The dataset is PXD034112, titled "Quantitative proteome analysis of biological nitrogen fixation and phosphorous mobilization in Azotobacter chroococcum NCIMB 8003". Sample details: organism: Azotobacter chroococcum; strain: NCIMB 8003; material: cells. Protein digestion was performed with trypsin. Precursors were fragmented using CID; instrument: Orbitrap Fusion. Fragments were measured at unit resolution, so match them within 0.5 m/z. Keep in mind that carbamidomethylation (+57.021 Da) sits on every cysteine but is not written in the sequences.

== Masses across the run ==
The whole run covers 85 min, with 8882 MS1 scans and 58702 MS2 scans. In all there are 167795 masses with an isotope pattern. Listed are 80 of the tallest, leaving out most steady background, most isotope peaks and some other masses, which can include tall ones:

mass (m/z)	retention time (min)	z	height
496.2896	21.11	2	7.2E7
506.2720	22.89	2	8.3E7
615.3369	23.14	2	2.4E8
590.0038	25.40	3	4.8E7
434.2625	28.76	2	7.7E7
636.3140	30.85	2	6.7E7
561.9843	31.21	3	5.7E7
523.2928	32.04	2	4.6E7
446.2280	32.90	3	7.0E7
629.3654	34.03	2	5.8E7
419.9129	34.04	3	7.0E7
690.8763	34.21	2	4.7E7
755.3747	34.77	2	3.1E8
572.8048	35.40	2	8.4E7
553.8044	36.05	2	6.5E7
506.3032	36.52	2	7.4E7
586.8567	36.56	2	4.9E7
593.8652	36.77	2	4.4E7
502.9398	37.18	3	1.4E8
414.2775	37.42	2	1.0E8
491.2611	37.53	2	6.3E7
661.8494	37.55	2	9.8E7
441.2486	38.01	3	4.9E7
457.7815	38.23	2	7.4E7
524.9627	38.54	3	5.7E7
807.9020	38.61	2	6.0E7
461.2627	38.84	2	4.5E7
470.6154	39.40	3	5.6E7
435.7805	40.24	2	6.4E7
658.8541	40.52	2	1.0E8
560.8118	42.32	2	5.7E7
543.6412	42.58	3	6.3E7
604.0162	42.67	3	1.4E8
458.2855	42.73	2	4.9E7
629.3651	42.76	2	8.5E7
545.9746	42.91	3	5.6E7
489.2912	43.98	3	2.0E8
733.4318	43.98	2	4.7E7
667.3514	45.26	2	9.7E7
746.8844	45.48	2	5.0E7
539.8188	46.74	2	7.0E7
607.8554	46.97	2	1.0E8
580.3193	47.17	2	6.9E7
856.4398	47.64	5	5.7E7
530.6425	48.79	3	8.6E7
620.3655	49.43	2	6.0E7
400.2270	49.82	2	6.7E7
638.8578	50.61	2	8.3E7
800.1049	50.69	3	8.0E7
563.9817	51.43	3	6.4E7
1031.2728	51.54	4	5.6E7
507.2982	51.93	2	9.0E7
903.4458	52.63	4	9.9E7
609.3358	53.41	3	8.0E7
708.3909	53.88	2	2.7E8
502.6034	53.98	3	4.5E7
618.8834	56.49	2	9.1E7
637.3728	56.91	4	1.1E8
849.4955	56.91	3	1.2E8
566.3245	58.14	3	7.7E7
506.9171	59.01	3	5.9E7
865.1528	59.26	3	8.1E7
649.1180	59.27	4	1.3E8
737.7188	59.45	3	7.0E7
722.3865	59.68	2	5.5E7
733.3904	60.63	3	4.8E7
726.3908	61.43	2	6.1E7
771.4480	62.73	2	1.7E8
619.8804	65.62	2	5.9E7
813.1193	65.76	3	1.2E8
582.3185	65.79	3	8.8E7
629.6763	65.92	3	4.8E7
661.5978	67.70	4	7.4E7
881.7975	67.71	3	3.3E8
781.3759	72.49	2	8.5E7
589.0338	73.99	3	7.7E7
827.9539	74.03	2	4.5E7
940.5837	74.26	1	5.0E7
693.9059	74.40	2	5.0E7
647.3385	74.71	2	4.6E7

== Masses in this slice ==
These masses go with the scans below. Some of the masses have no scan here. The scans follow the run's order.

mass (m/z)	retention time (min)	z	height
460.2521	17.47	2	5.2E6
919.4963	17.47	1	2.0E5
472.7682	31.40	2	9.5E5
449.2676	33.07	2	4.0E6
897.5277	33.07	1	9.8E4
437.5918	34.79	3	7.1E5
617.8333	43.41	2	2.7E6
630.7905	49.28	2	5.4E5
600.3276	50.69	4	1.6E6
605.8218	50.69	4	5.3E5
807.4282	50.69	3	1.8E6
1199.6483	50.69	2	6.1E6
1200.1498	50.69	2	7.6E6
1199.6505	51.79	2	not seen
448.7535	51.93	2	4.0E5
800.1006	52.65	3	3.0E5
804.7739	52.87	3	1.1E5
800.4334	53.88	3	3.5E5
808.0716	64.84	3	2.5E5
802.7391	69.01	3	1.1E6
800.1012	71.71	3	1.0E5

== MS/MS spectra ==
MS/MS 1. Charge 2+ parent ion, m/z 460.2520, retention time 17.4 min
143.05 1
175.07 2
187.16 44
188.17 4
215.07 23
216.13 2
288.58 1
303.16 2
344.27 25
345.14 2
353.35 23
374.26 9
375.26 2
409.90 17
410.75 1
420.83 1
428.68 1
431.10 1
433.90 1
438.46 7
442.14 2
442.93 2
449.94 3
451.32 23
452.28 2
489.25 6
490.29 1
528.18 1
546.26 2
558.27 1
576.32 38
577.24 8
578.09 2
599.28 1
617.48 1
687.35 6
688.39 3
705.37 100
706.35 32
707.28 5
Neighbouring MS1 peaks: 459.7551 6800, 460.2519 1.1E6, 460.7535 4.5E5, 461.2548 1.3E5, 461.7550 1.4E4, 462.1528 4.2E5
Peaks accounted for:
ion	m/z
y(1)	175.07
y(2)	303.16
y(3)	374.26
y(4)	489.25
y(5)	576.32
y(6)	705.37
y(6)^2	353.35
y(7)^2	409.90
b(2)	215.07
b(3)	344.27
b(5)	546.26
y(6)-H2O	687.35
a(2)	187.16
prec-H2O^2	451.32
y(3) M+1	375.26
y(4) M+1	490.29
y(5) M+1	577.24
y(6) M+1	706.35
Best candidate: TLESDAKR
Certainty: 0.99

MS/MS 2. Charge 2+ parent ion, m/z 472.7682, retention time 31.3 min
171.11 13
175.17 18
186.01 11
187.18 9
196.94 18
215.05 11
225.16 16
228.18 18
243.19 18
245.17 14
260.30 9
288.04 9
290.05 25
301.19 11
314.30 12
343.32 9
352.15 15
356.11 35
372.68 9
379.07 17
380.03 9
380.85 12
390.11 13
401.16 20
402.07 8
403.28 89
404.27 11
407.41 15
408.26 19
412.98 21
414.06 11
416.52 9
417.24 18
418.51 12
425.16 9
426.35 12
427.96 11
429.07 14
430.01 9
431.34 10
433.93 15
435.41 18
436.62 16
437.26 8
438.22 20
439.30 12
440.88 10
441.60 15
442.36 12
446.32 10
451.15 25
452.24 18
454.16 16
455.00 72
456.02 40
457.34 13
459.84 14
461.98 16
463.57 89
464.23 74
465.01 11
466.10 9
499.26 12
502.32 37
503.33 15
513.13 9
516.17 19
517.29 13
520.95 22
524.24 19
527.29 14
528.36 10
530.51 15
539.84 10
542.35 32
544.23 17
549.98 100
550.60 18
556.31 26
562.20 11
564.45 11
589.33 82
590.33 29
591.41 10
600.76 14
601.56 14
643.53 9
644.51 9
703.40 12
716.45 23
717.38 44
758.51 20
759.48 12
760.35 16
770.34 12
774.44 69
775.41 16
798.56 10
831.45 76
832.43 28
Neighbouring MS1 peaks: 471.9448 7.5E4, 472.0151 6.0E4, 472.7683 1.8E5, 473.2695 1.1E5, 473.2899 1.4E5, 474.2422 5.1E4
Peaks accounted for:
ion	m/z
y(1)	175.17
y(3)	403.28
y(4)	502.32
y(5)	589.33
y(6)	717.38
y(7)	774.44
y(8)	831.45
b(2)	171.11
b(3)	228.18
b(4)	356.11
b(6)	542.35
b(8)	770.34
prec-H2O^2	463.57
y(3) M+1	404.27
y(4) M+1	503.33
y(5) M+1	590.33
y(7) M+1	775.41
y(8) M+1	832.43
Best candidate: IGGQSVIDR
Certainty: 0.99

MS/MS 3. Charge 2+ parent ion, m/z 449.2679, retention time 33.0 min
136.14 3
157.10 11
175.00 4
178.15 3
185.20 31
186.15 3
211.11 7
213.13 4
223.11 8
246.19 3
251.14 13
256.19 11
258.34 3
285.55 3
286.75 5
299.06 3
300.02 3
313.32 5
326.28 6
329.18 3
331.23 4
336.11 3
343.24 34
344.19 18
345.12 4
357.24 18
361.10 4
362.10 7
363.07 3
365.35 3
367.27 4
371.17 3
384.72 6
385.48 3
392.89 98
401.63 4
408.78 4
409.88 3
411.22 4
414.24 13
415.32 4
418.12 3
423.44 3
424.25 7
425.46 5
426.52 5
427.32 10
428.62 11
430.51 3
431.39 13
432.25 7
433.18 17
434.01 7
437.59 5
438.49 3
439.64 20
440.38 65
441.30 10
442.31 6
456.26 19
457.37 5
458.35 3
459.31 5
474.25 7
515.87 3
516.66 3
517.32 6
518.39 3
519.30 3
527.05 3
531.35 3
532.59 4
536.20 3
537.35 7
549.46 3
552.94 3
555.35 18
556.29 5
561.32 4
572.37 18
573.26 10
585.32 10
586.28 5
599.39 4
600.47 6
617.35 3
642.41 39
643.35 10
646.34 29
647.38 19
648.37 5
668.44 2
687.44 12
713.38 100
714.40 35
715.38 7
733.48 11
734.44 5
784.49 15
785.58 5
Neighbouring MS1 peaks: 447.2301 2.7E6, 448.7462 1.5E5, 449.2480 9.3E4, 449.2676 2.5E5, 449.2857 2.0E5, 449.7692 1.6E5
Peaks accounted for:
ion	m/z
y(2)	246.19
y(3)	343.24
y(4)	456.26
y(5)	585.32
y(6)	642.41
y(7)	713.38
y(7)^2	357.24
y(8)	784.49
y(8)^2	392.89
b(2)	185.20
b(3)	256.19
b(6)	555.35
b(5)-H2O	424.25
b(6)-H2O	537.35
a(5)	414.24
y(1)-H2O or a(2)	157.10
prec-H2O^2	440.38
y(4) M+1	457.37
b(6) M+1	556.29
y(5) M+1	586.28
y(6) M+1	643.35
y(7) M+1	714.40
y(8) M+1	785.58
Best candidate: IAAGEIPAR
Certainty: 0.99

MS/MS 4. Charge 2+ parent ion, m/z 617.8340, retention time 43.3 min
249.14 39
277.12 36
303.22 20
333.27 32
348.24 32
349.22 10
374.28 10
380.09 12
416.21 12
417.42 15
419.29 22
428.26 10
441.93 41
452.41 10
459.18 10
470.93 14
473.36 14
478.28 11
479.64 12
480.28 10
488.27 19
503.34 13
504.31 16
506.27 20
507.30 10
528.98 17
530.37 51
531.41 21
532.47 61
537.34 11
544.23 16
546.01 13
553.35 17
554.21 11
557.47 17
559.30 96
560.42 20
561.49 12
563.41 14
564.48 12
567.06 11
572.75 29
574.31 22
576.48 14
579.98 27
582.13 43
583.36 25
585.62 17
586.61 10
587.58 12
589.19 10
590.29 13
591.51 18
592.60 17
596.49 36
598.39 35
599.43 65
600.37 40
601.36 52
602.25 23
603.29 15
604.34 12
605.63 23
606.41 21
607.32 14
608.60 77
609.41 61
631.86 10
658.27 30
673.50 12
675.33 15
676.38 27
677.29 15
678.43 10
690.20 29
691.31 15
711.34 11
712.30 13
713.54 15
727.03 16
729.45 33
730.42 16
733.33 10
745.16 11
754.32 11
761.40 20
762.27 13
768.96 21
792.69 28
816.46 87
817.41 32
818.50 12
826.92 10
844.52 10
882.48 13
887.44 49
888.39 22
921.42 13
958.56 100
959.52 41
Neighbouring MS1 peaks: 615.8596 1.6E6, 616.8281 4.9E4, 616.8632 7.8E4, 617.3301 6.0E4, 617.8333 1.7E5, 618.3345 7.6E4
Peaks accounted for:
ion	m/z
y(3)	333.27
y(5)	559.30
y(7)	729.45
y(8)	816.46
y(9)	887.44
y(10)	958.56
b(2)	277.12
b(3)	348.24
b(4)	419.29
b(5)	506.27
b(7)	676.38
b(5)-H2O	488.27
b(6)-H2O	601.36
a(2)	249.14
a(5)	478.28
prec-H2O^2	608.60
y(5) M+1	560.42
b(6)-H2O M+1	602.25
b(7) M+1	677.29
y(7) M+1	730.42
y(8) M+1	817.41
y(9) M+1	888.39
Best candidate: YLAASLGPEGTR
Certainty: 0.99

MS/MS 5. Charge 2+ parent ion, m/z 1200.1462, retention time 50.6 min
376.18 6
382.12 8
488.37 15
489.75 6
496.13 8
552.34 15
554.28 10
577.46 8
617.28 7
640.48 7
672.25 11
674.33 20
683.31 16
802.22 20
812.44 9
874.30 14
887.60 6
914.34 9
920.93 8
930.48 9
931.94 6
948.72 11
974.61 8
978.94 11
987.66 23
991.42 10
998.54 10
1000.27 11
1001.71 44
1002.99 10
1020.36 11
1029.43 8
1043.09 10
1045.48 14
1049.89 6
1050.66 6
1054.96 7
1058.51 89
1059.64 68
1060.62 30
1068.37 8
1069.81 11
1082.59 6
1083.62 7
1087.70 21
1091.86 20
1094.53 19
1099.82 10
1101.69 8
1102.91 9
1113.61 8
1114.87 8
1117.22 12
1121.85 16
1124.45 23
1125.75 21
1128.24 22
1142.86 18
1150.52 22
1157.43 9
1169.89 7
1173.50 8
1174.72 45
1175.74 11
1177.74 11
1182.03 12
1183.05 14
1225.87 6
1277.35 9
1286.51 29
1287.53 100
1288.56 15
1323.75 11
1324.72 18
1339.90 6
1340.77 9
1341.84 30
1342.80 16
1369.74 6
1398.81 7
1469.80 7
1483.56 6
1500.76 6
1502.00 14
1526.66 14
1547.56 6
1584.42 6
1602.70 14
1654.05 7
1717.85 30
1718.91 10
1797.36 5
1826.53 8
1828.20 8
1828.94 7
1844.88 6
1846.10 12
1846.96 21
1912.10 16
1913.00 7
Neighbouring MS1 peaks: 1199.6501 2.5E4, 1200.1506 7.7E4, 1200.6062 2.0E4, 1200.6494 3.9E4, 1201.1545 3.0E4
Peaks accounted for:
ion	m/z
y(4)	488.37
y(6)	674.33
y(7)	802.22
y(9)	930.48
y(10)	1001.71
y(11)	1058.51
y(12)	1173.50
y(13)	1286.51
y(15)	1500.76
y(18)	1846.10
y(19)^2	987.66
y(22)^2	1150.52
b(5)	554.28
b(6)	683.31
b(9)	1000.27
b(10)	1113.61
b(12)	1341.84
b(13)	1398.81
b(14)	1469.80
b(15)	1526.66
b(19)	1912.10
y(18)-NH3	1828.94
b(12)-H2O	1323.75
b(12)-NH3	1324.72
y(11) M+1	1059.64
b(12) M+1	1342.80
b(19) M+1	1913.00
Best candidate: VVLNKEN(+0.98)TTIIDGAGAQADIEAR
Certainty: 0.25

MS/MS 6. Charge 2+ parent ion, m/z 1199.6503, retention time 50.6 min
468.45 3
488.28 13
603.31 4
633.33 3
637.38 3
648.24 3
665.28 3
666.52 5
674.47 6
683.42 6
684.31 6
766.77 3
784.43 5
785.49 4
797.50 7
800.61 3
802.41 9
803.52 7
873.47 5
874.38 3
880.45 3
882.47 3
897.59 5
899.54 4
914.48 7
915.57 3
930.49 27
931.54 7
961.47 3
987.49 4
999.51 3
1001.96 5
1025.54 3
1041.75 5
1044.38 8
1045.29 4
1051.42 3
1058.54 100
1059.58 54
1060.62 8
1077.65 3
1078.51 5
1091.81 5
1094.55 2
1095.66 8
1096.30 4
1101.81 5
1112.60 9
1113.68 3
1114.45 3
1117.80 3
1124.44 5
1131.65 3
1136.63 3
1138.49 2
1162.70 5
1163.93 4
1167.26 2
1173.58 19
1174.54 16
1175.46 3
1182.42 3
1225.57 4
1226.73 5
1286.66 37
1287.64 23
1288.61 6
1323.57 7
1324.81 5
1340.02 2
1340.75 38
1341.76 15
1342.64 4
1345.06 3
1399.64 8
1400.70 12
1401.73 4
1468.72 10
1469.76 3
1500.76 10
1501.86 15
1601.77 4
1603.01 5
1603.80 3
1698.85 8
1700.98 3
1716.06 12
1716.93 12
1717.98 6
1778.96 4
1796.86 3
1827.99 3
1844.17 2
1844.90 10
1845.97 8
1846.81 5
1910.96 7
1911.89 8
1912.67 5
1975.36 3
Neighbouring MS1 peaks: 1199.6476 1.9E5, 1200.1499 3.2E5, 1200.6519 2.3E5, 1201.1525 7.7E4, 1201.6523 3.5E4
Peaks accounted for:
ion	m/z
y(4)	488.28
y(5)	603.31
y(6)	674.47
y(7)	802.41
y(8)	873.47
y(9)	930.49
y(11)	1058.54
y(12)	1173.58
y(13)	1286.66
y(14)	1399.64
y(15)	1500.76
y(16)	1601.77
y(17)	1716.06
y(18)	1844.90
b(6)	683.42
b(7)	797.50
b(9)	999.51
b(10)	1112.60
b(12)	1340.75
b(14)	1468.72
b(19)	1910.96
y(7)-H2O	784.43
y(17)-NH3	1698.85
b(6)-NH3	666.52
b(8)-H2O	880.45
b(10)-H2O	1094.55
b(10)-NH3	1095.66
b(18)-NH3	1778.96
y(8) M+1	874.38
y(9) M+1	931.54
y(11) M+1	1059.58
b(10) M+1	1113.68
y(12) M+1	1174.54
y(13) M+1	1287.64
b(12) M+1	1341.76
b(14) M+1	1469.76
y(17) M+1	1716.93
y(18) M+1	1845.97
b(19) M+1	1911.89
Best candidate: VVLNKENTTIIDGAGAQADIEAR
Certainty: 0.99

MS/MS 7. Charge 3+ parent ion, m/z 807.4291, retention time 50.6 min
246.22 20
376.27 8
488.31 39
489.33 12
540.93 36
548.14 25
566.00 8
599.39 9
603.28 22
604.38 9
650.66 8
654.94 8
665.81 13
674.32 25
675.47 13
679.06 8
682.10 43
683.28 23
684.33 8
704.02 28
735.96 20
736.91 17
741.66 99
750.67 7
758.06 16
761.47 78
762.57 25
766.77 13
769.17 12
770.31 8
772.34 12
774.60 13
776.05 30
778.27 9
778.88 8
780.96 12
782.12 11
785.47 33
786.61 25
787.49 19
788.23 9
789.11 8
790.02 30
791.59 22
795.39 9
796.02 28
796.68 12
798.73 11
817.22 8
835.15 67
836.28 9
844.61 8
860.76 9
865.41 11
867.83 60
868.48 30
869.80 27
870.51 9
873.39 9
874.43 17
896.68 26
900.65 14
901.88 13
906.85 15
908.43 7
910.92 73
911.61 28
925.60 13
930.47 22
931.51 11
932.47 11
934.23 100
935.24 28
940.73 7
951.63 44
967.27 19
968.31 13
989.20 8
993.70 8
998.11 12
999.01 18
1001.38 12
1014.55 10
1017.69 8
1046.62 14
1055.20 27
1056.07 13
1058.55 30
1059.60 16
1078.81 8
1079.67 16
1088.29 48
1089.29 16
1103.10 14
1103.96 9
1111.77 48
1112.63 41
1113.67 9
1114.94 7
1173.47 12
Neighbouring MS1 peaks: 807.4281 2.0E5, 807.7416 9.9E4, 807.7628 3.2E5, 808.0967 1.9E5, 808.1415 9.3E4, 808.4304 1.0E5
Against scan 6, the neutral mass is about 21.98 Da heavier. The peaks in common include that scan's y(4), y(5), y(6), y(8), y(9) and y(11).
Peaks accounted for:
ion	m/z
y(2)	246.22
y(4)	488.31
y(5)	603.28
y(6)	674.32
y(8)	873.39
y(9)	930.47
y(10)	1001.38
y(11)	1058.55
y(13)^2	654.94
y(18)^2	934.23
y(19)^2	998.11
y(20)^2	1055.20
y(21)^2	1111.77
y(21)^3	741.66
b(12)^2	682.10
b(19)^2	967.27
b(21)^2	1088.29
b(15)^2 or y(22)^3	774.60
y(4) M+1	489.33
y(5) M+1	604.38
y(6) M+1	675.47
y(9) M+1	931.51
y(11) M+1	1059.60
Best candidate: VVLNKENTTIIDGAGAQADIEAR with a sodium ion in place of a proton (+21.982 Da); the site is not settled
Certainty: 0.90

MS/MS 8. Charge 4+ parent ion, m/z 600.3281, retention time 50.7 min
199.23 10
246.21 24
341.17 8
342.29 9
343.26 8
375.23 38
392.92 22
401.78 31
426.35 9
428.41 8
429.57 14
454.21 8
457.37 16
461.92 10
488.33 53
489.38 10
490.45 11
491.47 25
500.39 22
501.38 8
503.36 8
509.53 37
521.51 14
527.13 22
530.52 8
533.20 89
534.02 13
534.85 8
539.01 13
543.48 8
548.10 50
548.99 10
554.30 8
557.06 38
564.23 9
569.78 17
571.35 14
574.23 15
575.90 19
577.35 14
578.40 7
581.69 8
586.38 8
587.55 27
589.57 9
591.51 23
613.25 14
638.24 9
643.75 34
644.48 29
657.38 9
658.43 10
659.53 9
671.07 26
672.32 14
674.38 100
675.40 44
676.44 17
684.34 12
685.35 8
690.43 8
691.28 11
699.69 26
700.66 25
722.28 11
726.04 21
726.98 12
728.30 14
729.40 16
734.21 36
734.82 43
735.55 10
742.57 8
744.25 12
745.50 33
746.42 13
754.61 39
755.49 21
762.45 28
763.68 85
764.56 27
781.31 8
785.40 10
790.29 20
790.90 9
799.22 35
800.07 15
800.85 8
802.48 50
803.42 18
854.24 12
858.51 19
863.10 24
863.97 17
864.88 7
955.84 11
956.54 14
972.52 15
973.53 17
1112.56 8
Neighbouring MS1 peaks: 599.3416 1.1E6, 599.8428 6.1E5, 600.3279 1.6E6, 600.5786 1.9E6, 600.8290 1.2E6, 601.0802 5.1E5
The same neutral mass as scan 6, in a different charge state and at about the same time. Shared peaks include that scan's y(4), y(6) and y(7).
Peaks accounted for:
ion	m/z
y(2)	246.21
y(3)	375.23
y(4)	488.33
y(6)	674.38
y(7)	802.48
y(7)^2	401.78
y(12)^2	587.55
y(13)^2	643.75
y(17)^2	858.51
y(21)^3	734.21
b(2)	199.23
b(4)	426.35
b(5)	554.30
b(6)^2	342.29
b(9)^2	500.39
b(10)^2	557.06
b(12)^2	671.07
b(13)^2	699.69
b(14)^2	734.82
b(15)^2	763.68
b(16)^2	799.22
b(17)^2	863.10
y(5)-NH3	586.38
y(6)-NH3	657.38
b(15)-H2O^2	754.61
b(10) or b(22)^2	1112.56
y(4) M+1	489.38
y(6) M+1	675.40
y(7) M+1	803.42
Best candidate: VVLNKENTTIIDGAGAQADIEAR
Certainty: 0.99

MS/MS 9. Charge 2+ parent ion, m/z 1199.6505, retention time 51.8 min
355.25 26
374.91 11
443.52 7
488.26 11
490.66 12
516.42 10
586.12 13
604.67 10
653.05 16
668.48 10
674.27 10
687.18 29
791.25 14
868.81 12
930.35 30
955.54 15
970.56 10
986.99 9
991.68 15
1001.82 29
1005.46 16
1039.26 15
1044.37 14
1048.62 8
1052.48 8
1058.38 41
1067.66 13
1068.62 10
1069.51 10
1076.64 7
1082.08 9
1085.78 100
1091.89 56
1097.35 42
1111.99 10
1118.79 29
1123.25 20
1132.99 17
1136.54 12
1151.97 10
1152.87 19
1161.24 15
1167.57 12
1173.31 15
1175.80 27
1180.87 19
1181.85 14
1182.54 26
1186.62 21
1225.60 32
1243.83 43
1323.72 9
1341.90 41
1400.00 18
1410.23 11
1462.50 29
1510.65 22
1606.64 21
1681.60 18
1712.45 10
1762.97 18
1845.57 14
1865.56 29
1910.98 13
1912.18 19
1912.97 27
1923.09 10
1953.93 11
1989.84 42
The same precursor as scan 6. Recurring here: scan 6's b(19), y(4), y(6), y(9), y(11) and y(12).
Peaks accounted for:
ion	m/z
y(3)	374.91
y(4)	488.26
y(6)	674.27
y(9)	930.35
y(11)	1058.38
y(12)	1173.31
y(19)^2	986.99
b(11)	1225.60
b(19)	1910.98
y(5)-NH3	586.12
b(12)-NH3	1323.72
Best candidate: VVLNKENTTIIDGAGAQADIEAR
Certainty: 0.99

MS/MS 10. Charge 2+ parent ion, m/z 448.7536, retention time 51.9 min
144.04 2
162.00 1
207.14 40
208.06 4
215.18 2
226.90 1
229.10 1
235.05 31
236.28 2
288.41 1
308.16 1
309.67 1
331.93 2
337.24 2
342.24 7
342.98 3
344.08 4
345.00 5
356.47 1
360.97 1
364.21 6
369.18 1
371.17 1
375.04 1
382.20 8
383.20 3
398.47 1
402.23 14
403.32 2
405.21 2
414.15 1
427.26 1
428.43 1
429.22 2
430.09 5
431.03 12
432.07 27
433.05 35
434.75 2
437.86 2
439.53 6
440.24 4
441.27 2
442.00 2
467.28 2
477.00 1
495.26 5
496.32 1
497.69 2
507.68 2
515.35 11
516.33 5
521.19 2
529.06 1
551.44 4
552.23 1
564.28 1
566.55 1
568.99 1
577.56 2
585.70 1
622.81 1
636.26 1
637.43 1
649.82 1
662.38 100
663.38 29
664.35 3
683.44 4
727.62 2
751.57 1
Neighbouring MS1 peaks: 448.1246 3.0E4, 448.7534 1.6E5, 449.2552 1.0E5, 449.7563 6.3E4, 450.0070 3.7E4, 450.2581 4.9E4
Peaks accounted for:
ion	m/z
y(3)	402.23
y(4)	515.35
y(5)	662.38
b(2)	235.05
b(3)	382.20
b(4)	495.26
b(3)-H2O	364.21
a(2)	207.14
b(3) M+1	383.20
y(3) M+1	403.32
b(4) M+1	496.32
y(4) M+1	516.33
y(5) M+1	663.38
Best candidate: HPM(+15.99)LRAR
Certainty: 0.70

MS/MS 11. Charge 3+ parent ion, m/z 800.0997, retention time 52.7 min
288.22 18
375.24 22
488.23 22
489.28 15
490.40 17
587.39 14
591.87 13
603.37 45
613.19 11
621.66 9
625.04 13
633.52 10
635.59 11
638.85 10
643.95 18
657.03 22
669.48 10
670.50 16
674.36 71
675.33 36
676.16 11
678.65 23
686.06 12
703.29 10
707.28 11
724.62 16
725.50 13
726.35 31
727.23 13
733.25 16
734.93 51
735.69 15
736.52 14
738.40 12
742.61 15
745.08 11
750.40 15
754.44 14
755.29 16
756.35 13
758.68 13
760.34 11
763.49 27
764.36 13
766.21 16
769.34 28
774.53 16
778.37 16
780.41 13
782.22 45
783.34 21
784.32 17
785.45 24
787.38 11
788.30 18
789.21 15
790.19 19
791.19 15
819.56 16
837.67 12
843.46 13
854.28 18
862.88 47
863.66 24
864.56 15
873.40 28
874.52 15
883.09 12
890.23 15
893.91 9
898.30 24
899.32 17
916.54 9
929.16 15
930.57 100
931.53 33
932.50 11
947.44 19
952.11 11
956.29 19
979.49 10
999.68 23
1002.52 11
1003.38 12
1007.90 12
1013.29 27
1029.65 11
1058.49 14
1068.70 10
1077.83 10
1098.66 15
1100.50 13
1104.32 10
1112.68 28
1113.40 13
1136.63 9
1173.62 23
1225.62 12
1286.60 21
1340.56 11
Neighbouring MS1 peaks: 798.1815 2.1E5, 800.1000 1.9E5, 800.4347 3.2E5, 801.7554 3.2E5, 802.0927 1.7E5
The same neutral mass as scan 8, in a different charge state, but 2 min later. Shared peaks include scan 8's b(14)^2, b(15)^2, b(17)^2, y(3), y(4), y(6), y(12)^2 and y(13)^2.
Peaks accounted for:
ion	m/z
y(3)	375.24
y(4)	488.23
y(5)	603.37
y(6)	674.36
y(8)	873.40
y(9)	930.57
y(11)	1058.49
y(12)	1173.62
y(12)^2	587.39
y(13)	1286.60
y(13)^2	643.95
b(9)	999.68
b(11)	1225.62
b(14)^2	734.93
b(15)^2	763.49
b(17)^2	862.88
b(19)^2	956.29
b(14)-H2O^2 or b(14)-NH3^2	726.35
b(10) or b(22)^2	1112.68
y(6) M+1	675.33
y(8) M+1	874.52
y(9) M+1	931.53
Best candidate: VVLNKENTTIIDGAGAQADIEAR
Certainty: 0.99

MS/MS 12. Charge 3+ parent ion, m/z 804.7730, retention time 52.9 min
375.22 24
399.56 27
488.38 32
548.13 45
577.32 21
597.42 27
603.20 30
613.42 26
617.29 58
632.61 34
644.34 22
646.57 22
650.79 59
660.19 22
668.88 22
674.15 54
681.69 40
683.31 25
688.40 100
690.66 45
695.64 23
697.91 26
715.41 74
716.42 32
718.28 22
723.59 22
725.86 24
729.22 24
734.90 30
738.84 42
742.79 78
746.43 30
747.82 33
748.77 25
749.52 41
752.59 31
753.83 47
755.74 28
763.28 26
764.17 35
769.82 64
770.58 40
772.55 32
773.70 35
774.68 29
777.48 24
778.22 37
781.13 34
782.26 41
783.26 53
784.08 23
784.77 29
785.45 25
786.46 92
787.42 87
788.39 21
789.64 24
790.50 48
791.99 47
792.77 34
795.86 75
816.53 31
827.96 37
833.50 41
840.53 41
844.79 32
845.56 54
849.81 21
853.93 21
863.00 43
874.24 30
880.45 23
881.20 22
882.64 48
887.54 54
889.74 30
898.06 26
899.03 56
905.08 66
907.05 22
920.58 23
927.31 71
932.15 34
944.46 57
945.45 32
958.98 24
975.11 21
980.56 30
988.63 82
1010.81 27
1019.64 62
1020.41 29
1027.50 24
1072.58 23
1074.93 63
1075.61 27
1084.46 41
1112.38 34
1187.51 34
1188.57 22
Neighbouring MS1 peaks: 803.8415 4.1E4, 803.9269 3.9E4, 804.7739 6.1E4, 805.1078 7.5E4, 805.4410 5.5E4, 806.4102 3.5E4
Peaks accounted for: no ion series assigned
Best candidate: not identified

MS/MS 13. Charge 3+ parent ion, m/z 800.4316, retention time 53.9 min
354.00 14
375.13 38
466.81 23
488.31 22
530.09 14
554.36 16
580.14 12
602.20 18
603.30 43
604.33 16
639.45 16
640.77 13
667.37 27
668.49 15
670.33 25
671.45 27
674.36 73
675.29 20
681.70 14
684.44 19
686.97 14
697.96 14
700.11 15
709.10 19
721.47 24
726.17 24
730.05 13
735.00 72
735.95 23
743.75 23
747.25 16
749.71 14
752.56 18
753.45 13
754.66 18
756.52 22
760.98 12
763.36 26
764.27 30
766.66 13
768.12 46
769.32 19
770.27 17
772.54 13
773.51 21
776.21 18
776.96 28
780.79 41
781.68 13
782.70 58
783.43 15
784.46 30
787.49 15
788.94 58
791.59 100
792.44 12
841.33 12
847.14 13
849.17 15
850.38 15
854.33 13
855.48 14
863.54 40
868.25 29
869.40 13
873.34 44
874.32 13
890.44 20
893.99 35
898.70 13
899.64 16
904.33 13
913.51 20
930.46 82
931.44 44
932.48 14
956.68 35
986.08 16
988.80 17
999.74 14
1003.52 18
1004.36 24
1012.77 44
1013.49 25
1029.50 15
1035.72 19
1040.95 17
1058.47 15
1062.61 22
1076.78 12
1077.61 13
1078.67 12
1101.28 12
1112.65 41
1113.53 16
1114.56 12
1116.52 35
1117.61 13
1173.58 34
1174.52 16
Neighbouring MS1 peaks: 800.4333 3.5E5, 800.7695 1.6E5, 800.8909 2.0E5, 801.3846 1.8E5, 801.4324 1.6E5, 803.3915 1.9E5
Peaks accounted for:
ion	m/z
y(3)	375.13
y(4)	488.31
y(5)	603.30
y(6)	674.36
y(8)	873.34
y(9)	930.46
y(11)	1058.47
y(12)	1173.58
y(21)^2	1101.28
b(6)	684.44
b(12)^2	671.45
b(17)^2	863.54
b(19)^2	956.68
b(20)^2	1012.77
b(21)^2	1077.61
b(6)-NH3	667.37
y(5) M+1	604.33
b(6)-NH3 M+1	668.49
y(6) M+1	675.29
y(8) M+1	874.32
y(9) M+1	931.44
y(12) M+1	1174.52
Best candidate: VVLN(+0.98)KENTTIIDGAGAQADIEAR
Certainty: 0.45
Other possibilities: VVLNKEN(+0.98)TTIIDGAGAQADIEAR 0.35
The peaks do not settle the modification site.

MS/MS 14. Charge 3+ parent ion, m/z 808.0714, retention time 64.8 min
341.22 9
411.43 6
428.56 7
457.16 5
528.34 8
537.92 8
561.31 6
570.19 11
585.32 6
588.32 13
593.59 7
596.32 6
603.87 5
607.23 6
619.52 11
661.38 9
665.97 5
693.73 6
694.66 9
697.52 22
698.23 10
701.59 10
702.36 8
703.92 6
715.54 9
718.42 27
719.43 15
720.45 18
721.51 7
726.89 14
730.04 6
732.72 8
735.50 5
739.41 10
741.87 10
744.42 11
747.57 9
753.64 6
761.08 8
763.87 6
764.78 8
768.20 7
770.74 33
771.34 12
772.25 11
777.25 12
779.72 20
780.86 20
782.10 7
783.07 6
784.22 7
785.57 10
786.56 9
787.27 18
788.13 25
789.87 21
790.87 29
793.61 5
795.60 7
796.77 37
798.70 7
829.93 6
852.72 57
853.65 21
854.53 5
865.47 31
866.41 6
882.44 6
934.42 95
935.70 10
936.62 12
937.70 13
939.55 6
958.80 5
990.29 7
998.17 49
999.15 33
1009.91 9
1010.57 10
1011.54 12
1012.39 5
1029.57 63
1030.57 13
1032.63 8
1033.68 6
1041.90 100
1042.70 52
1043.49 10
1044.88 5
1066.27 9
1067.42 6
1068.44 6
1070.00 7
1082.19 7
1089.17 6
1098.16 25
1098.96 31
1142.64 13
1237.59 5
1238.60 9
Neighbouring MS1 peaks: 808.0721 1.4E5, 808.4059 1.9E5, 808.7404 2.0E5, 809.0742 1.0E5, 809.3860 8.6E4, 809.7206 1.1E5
Peaks accounted for:
ion	m/z
y(6)	661.38
y(7)	718.42
y(8)	865.47
y(9)	936.62
y(12)	1237.59
y(12)^2	619.52
y(13)^2	697.52
y(15)^2	852.72
y(16)^2	934.42
y(17)^2	998.17
y(18)^2	1041.90
y(19)^2	1098.16
b(3)	341.22
b(7)	882.44
b(8)	1029.57
b(13)^2	779.72
b(8)-H2O	1011.54
y(8) M+1	866.41
b(8)-H2O M+1	1012.39
b(8) M+1	1030.57
Best candidate: LNLSQYYM(+15.99)RPGFAFGGSCLPK
Certainty: 0.99

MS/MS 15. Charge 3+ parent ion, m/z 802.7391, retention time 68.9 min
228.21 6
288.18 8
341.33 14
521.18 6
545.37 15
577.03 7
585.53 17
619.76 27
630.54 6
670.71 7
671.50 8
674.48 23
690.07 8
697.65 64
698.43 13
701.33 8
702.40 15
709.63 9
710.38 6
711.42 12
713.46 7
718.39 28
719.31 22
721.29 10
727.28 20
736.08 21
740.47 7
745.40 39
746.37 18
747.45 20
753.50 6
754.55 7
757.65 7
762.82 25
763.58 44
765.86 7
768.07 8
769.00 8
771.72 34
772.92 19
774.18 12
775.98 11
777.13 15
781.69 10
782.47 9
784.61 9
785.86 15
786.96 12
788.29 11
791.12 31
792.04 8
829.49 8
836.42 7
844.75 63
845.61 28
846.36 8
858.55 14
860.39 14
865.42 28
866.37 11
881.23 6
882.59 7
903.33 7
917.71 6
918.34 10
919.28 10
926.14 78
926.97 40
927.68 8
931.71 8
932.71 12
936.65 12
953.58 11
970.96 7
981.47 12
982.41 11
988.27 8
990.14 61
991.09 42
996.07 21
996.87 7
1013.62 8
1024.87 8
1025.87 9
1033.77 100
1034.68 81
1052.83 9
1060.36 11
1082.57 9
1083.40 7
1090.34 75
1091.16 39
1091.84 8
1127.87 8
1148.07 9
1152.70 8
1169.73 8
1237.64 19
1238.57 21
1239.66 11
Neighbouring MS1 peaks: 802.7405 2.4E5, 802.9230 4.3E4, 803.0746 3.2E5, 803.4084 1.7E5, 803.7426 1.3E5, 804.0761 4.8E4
Relative to scan 14, the neutral mass is about 16.00 Da lighter. Shared peaks include that scan's b(3), b(7), y(7), y(8), y(12), y(12)^2 and y(13)^2. Shifted by that mass, divided by the ion's charge: scan 14's b(8) to 1013.62, b(13)^2 to 771.72, y(16)^2 to 926.14, y(17)^2 to 990.14, y(18)^2 to 1033.77.
Peaks accounted for:
ion	m/z
y(7)	718.39
y(8)	865.42
y(12)	1237.64
y(12)^2	619.76
y(13)^2	697.65
y(16)^2	926.14
y(17)^2	990.14
y(18)^2	1033.77
y(19)^2	1090.34
b(2)	228.21
b(3)	341.33
b(7)	882.59
b(8)	1013.62
b(9)	1169.73
b(9)^2	585.53
b(12)^2	736.08
b(13)^2	771.72
b(18)^2	1025.87
b(6)-NH3	702.40
y(15)^2 or b(14)^2	844.75
y(9) or b(17)-H2O^2	936.65
y(8) M+1	866.37
Best candidate: LNLSQYYMRPGFAFGGSCLPK
Certainty: 0.99

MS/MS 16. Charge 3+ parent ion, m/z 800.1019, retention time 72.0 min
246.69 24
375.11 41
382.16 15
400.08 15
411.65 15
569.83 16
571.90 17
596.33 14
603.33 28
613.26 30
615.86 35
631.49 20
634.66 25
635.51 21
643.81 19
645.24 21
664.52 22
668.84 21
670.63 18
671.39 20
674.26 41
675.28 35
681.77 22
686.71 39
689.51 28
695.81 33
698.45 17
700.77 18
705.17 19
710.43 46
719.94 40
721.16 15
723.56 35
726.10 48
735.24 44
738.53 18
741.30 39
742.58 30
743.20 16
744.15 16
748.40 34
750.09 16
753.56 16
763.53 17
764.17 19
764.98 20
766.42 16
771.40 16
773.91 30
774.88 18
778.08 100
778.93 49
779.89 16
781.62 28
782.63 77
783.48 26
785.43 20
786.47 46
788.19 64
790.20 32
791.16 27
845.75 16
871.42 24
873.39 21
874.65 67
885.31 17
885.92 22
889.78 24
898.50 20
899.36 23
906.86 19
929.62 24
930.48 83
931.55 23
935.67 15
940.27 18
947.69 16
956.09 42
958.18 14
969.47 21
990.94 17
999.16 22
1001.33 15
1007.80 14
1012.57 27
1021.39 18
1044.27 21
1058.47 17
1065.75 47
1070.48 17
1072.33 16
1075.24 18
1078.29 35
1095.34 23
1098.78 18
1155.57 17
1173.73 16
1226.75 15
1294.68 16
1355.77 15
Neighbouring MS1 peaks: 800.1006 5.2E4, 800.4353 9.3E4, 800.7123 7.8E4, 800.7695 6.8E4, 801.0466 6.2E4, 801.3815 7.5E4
Same neutral mass as scan 8, at another charge, but 21 min later. Recurring here: scan 8's b(14)^2, b(15)^2, y(3), y(6) and y(13)^2.
Peaks accounted for:
ion	m/z
y(3)	375.11
y(5)	603.33
y(6)	674.26
y(8)	873.39
y(9)	930.48
y(10)	1001.33
y(11)	1058.47
y(13)^2	643.81
y(20)^2	1044.27
b(11)^2	613.26
b(14)^2	735.24
b(15)^2	763.53
b(19)^2	956.09
b(20)^2	1012.57
b(8) or b(18)^2	898.50
y(9) M+1	931.55
Best candidate: VVLNKENTTIIDGAGAQADIEAR
Certainty: 0.99

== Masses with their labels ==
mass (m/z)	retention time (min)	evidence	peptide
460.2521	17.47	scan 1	TLESDAKR
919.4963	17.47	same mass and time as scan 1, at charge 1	TLESDAKR
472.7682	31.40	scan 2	IGGQSVIDR
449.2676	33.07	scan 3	IAAGEIPAR
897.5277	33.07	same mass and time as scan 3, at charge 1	IAAGEIPAR
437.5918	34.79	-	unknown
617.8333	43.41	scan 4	YLAASLGPEGTR
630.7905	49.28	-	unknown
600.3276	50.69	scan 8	VVLNKENTTIIDGAGAQADIEAR
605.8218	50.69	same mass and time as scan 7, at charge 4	VVLNKENTTIIDGAGAQADIEAR + a sodium ion in place of a proton (+21.982 Da) (site open)
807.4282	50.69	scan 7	VVLNKENTTIIDGAGAQADIEAR and a sodium ion in place of a proton (+21.982 Da), position not fixed by the fragments
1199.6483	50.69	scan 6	VVLNKENTTIIDGAGAQADIEAR
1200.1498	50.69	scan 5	VVLNKEN(+0.98)TTIIDGAGAQADIEAR (only a guess)
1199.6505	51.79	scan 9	VVLNKENTTIIDGAGAQADIEAR
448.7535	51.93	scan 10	HPM(+15.99)LRAR (uncertain)
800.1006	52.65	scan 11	VVLNKENTTIIDGAGAQADIEAR
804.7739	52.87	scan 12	unknown
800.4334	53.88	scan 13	VVLN(+0.98)KENTTIIDGAGAQADIEAR (only a guess)
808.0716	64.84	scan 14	LNLSQYYM(+15.99)RPGFAFGGSCLPK
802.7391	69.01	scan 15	LNLSQYYMRPGFAFGGSCLPK
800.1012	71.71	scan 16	VVLNKENTTIIDGAGAQADIEAR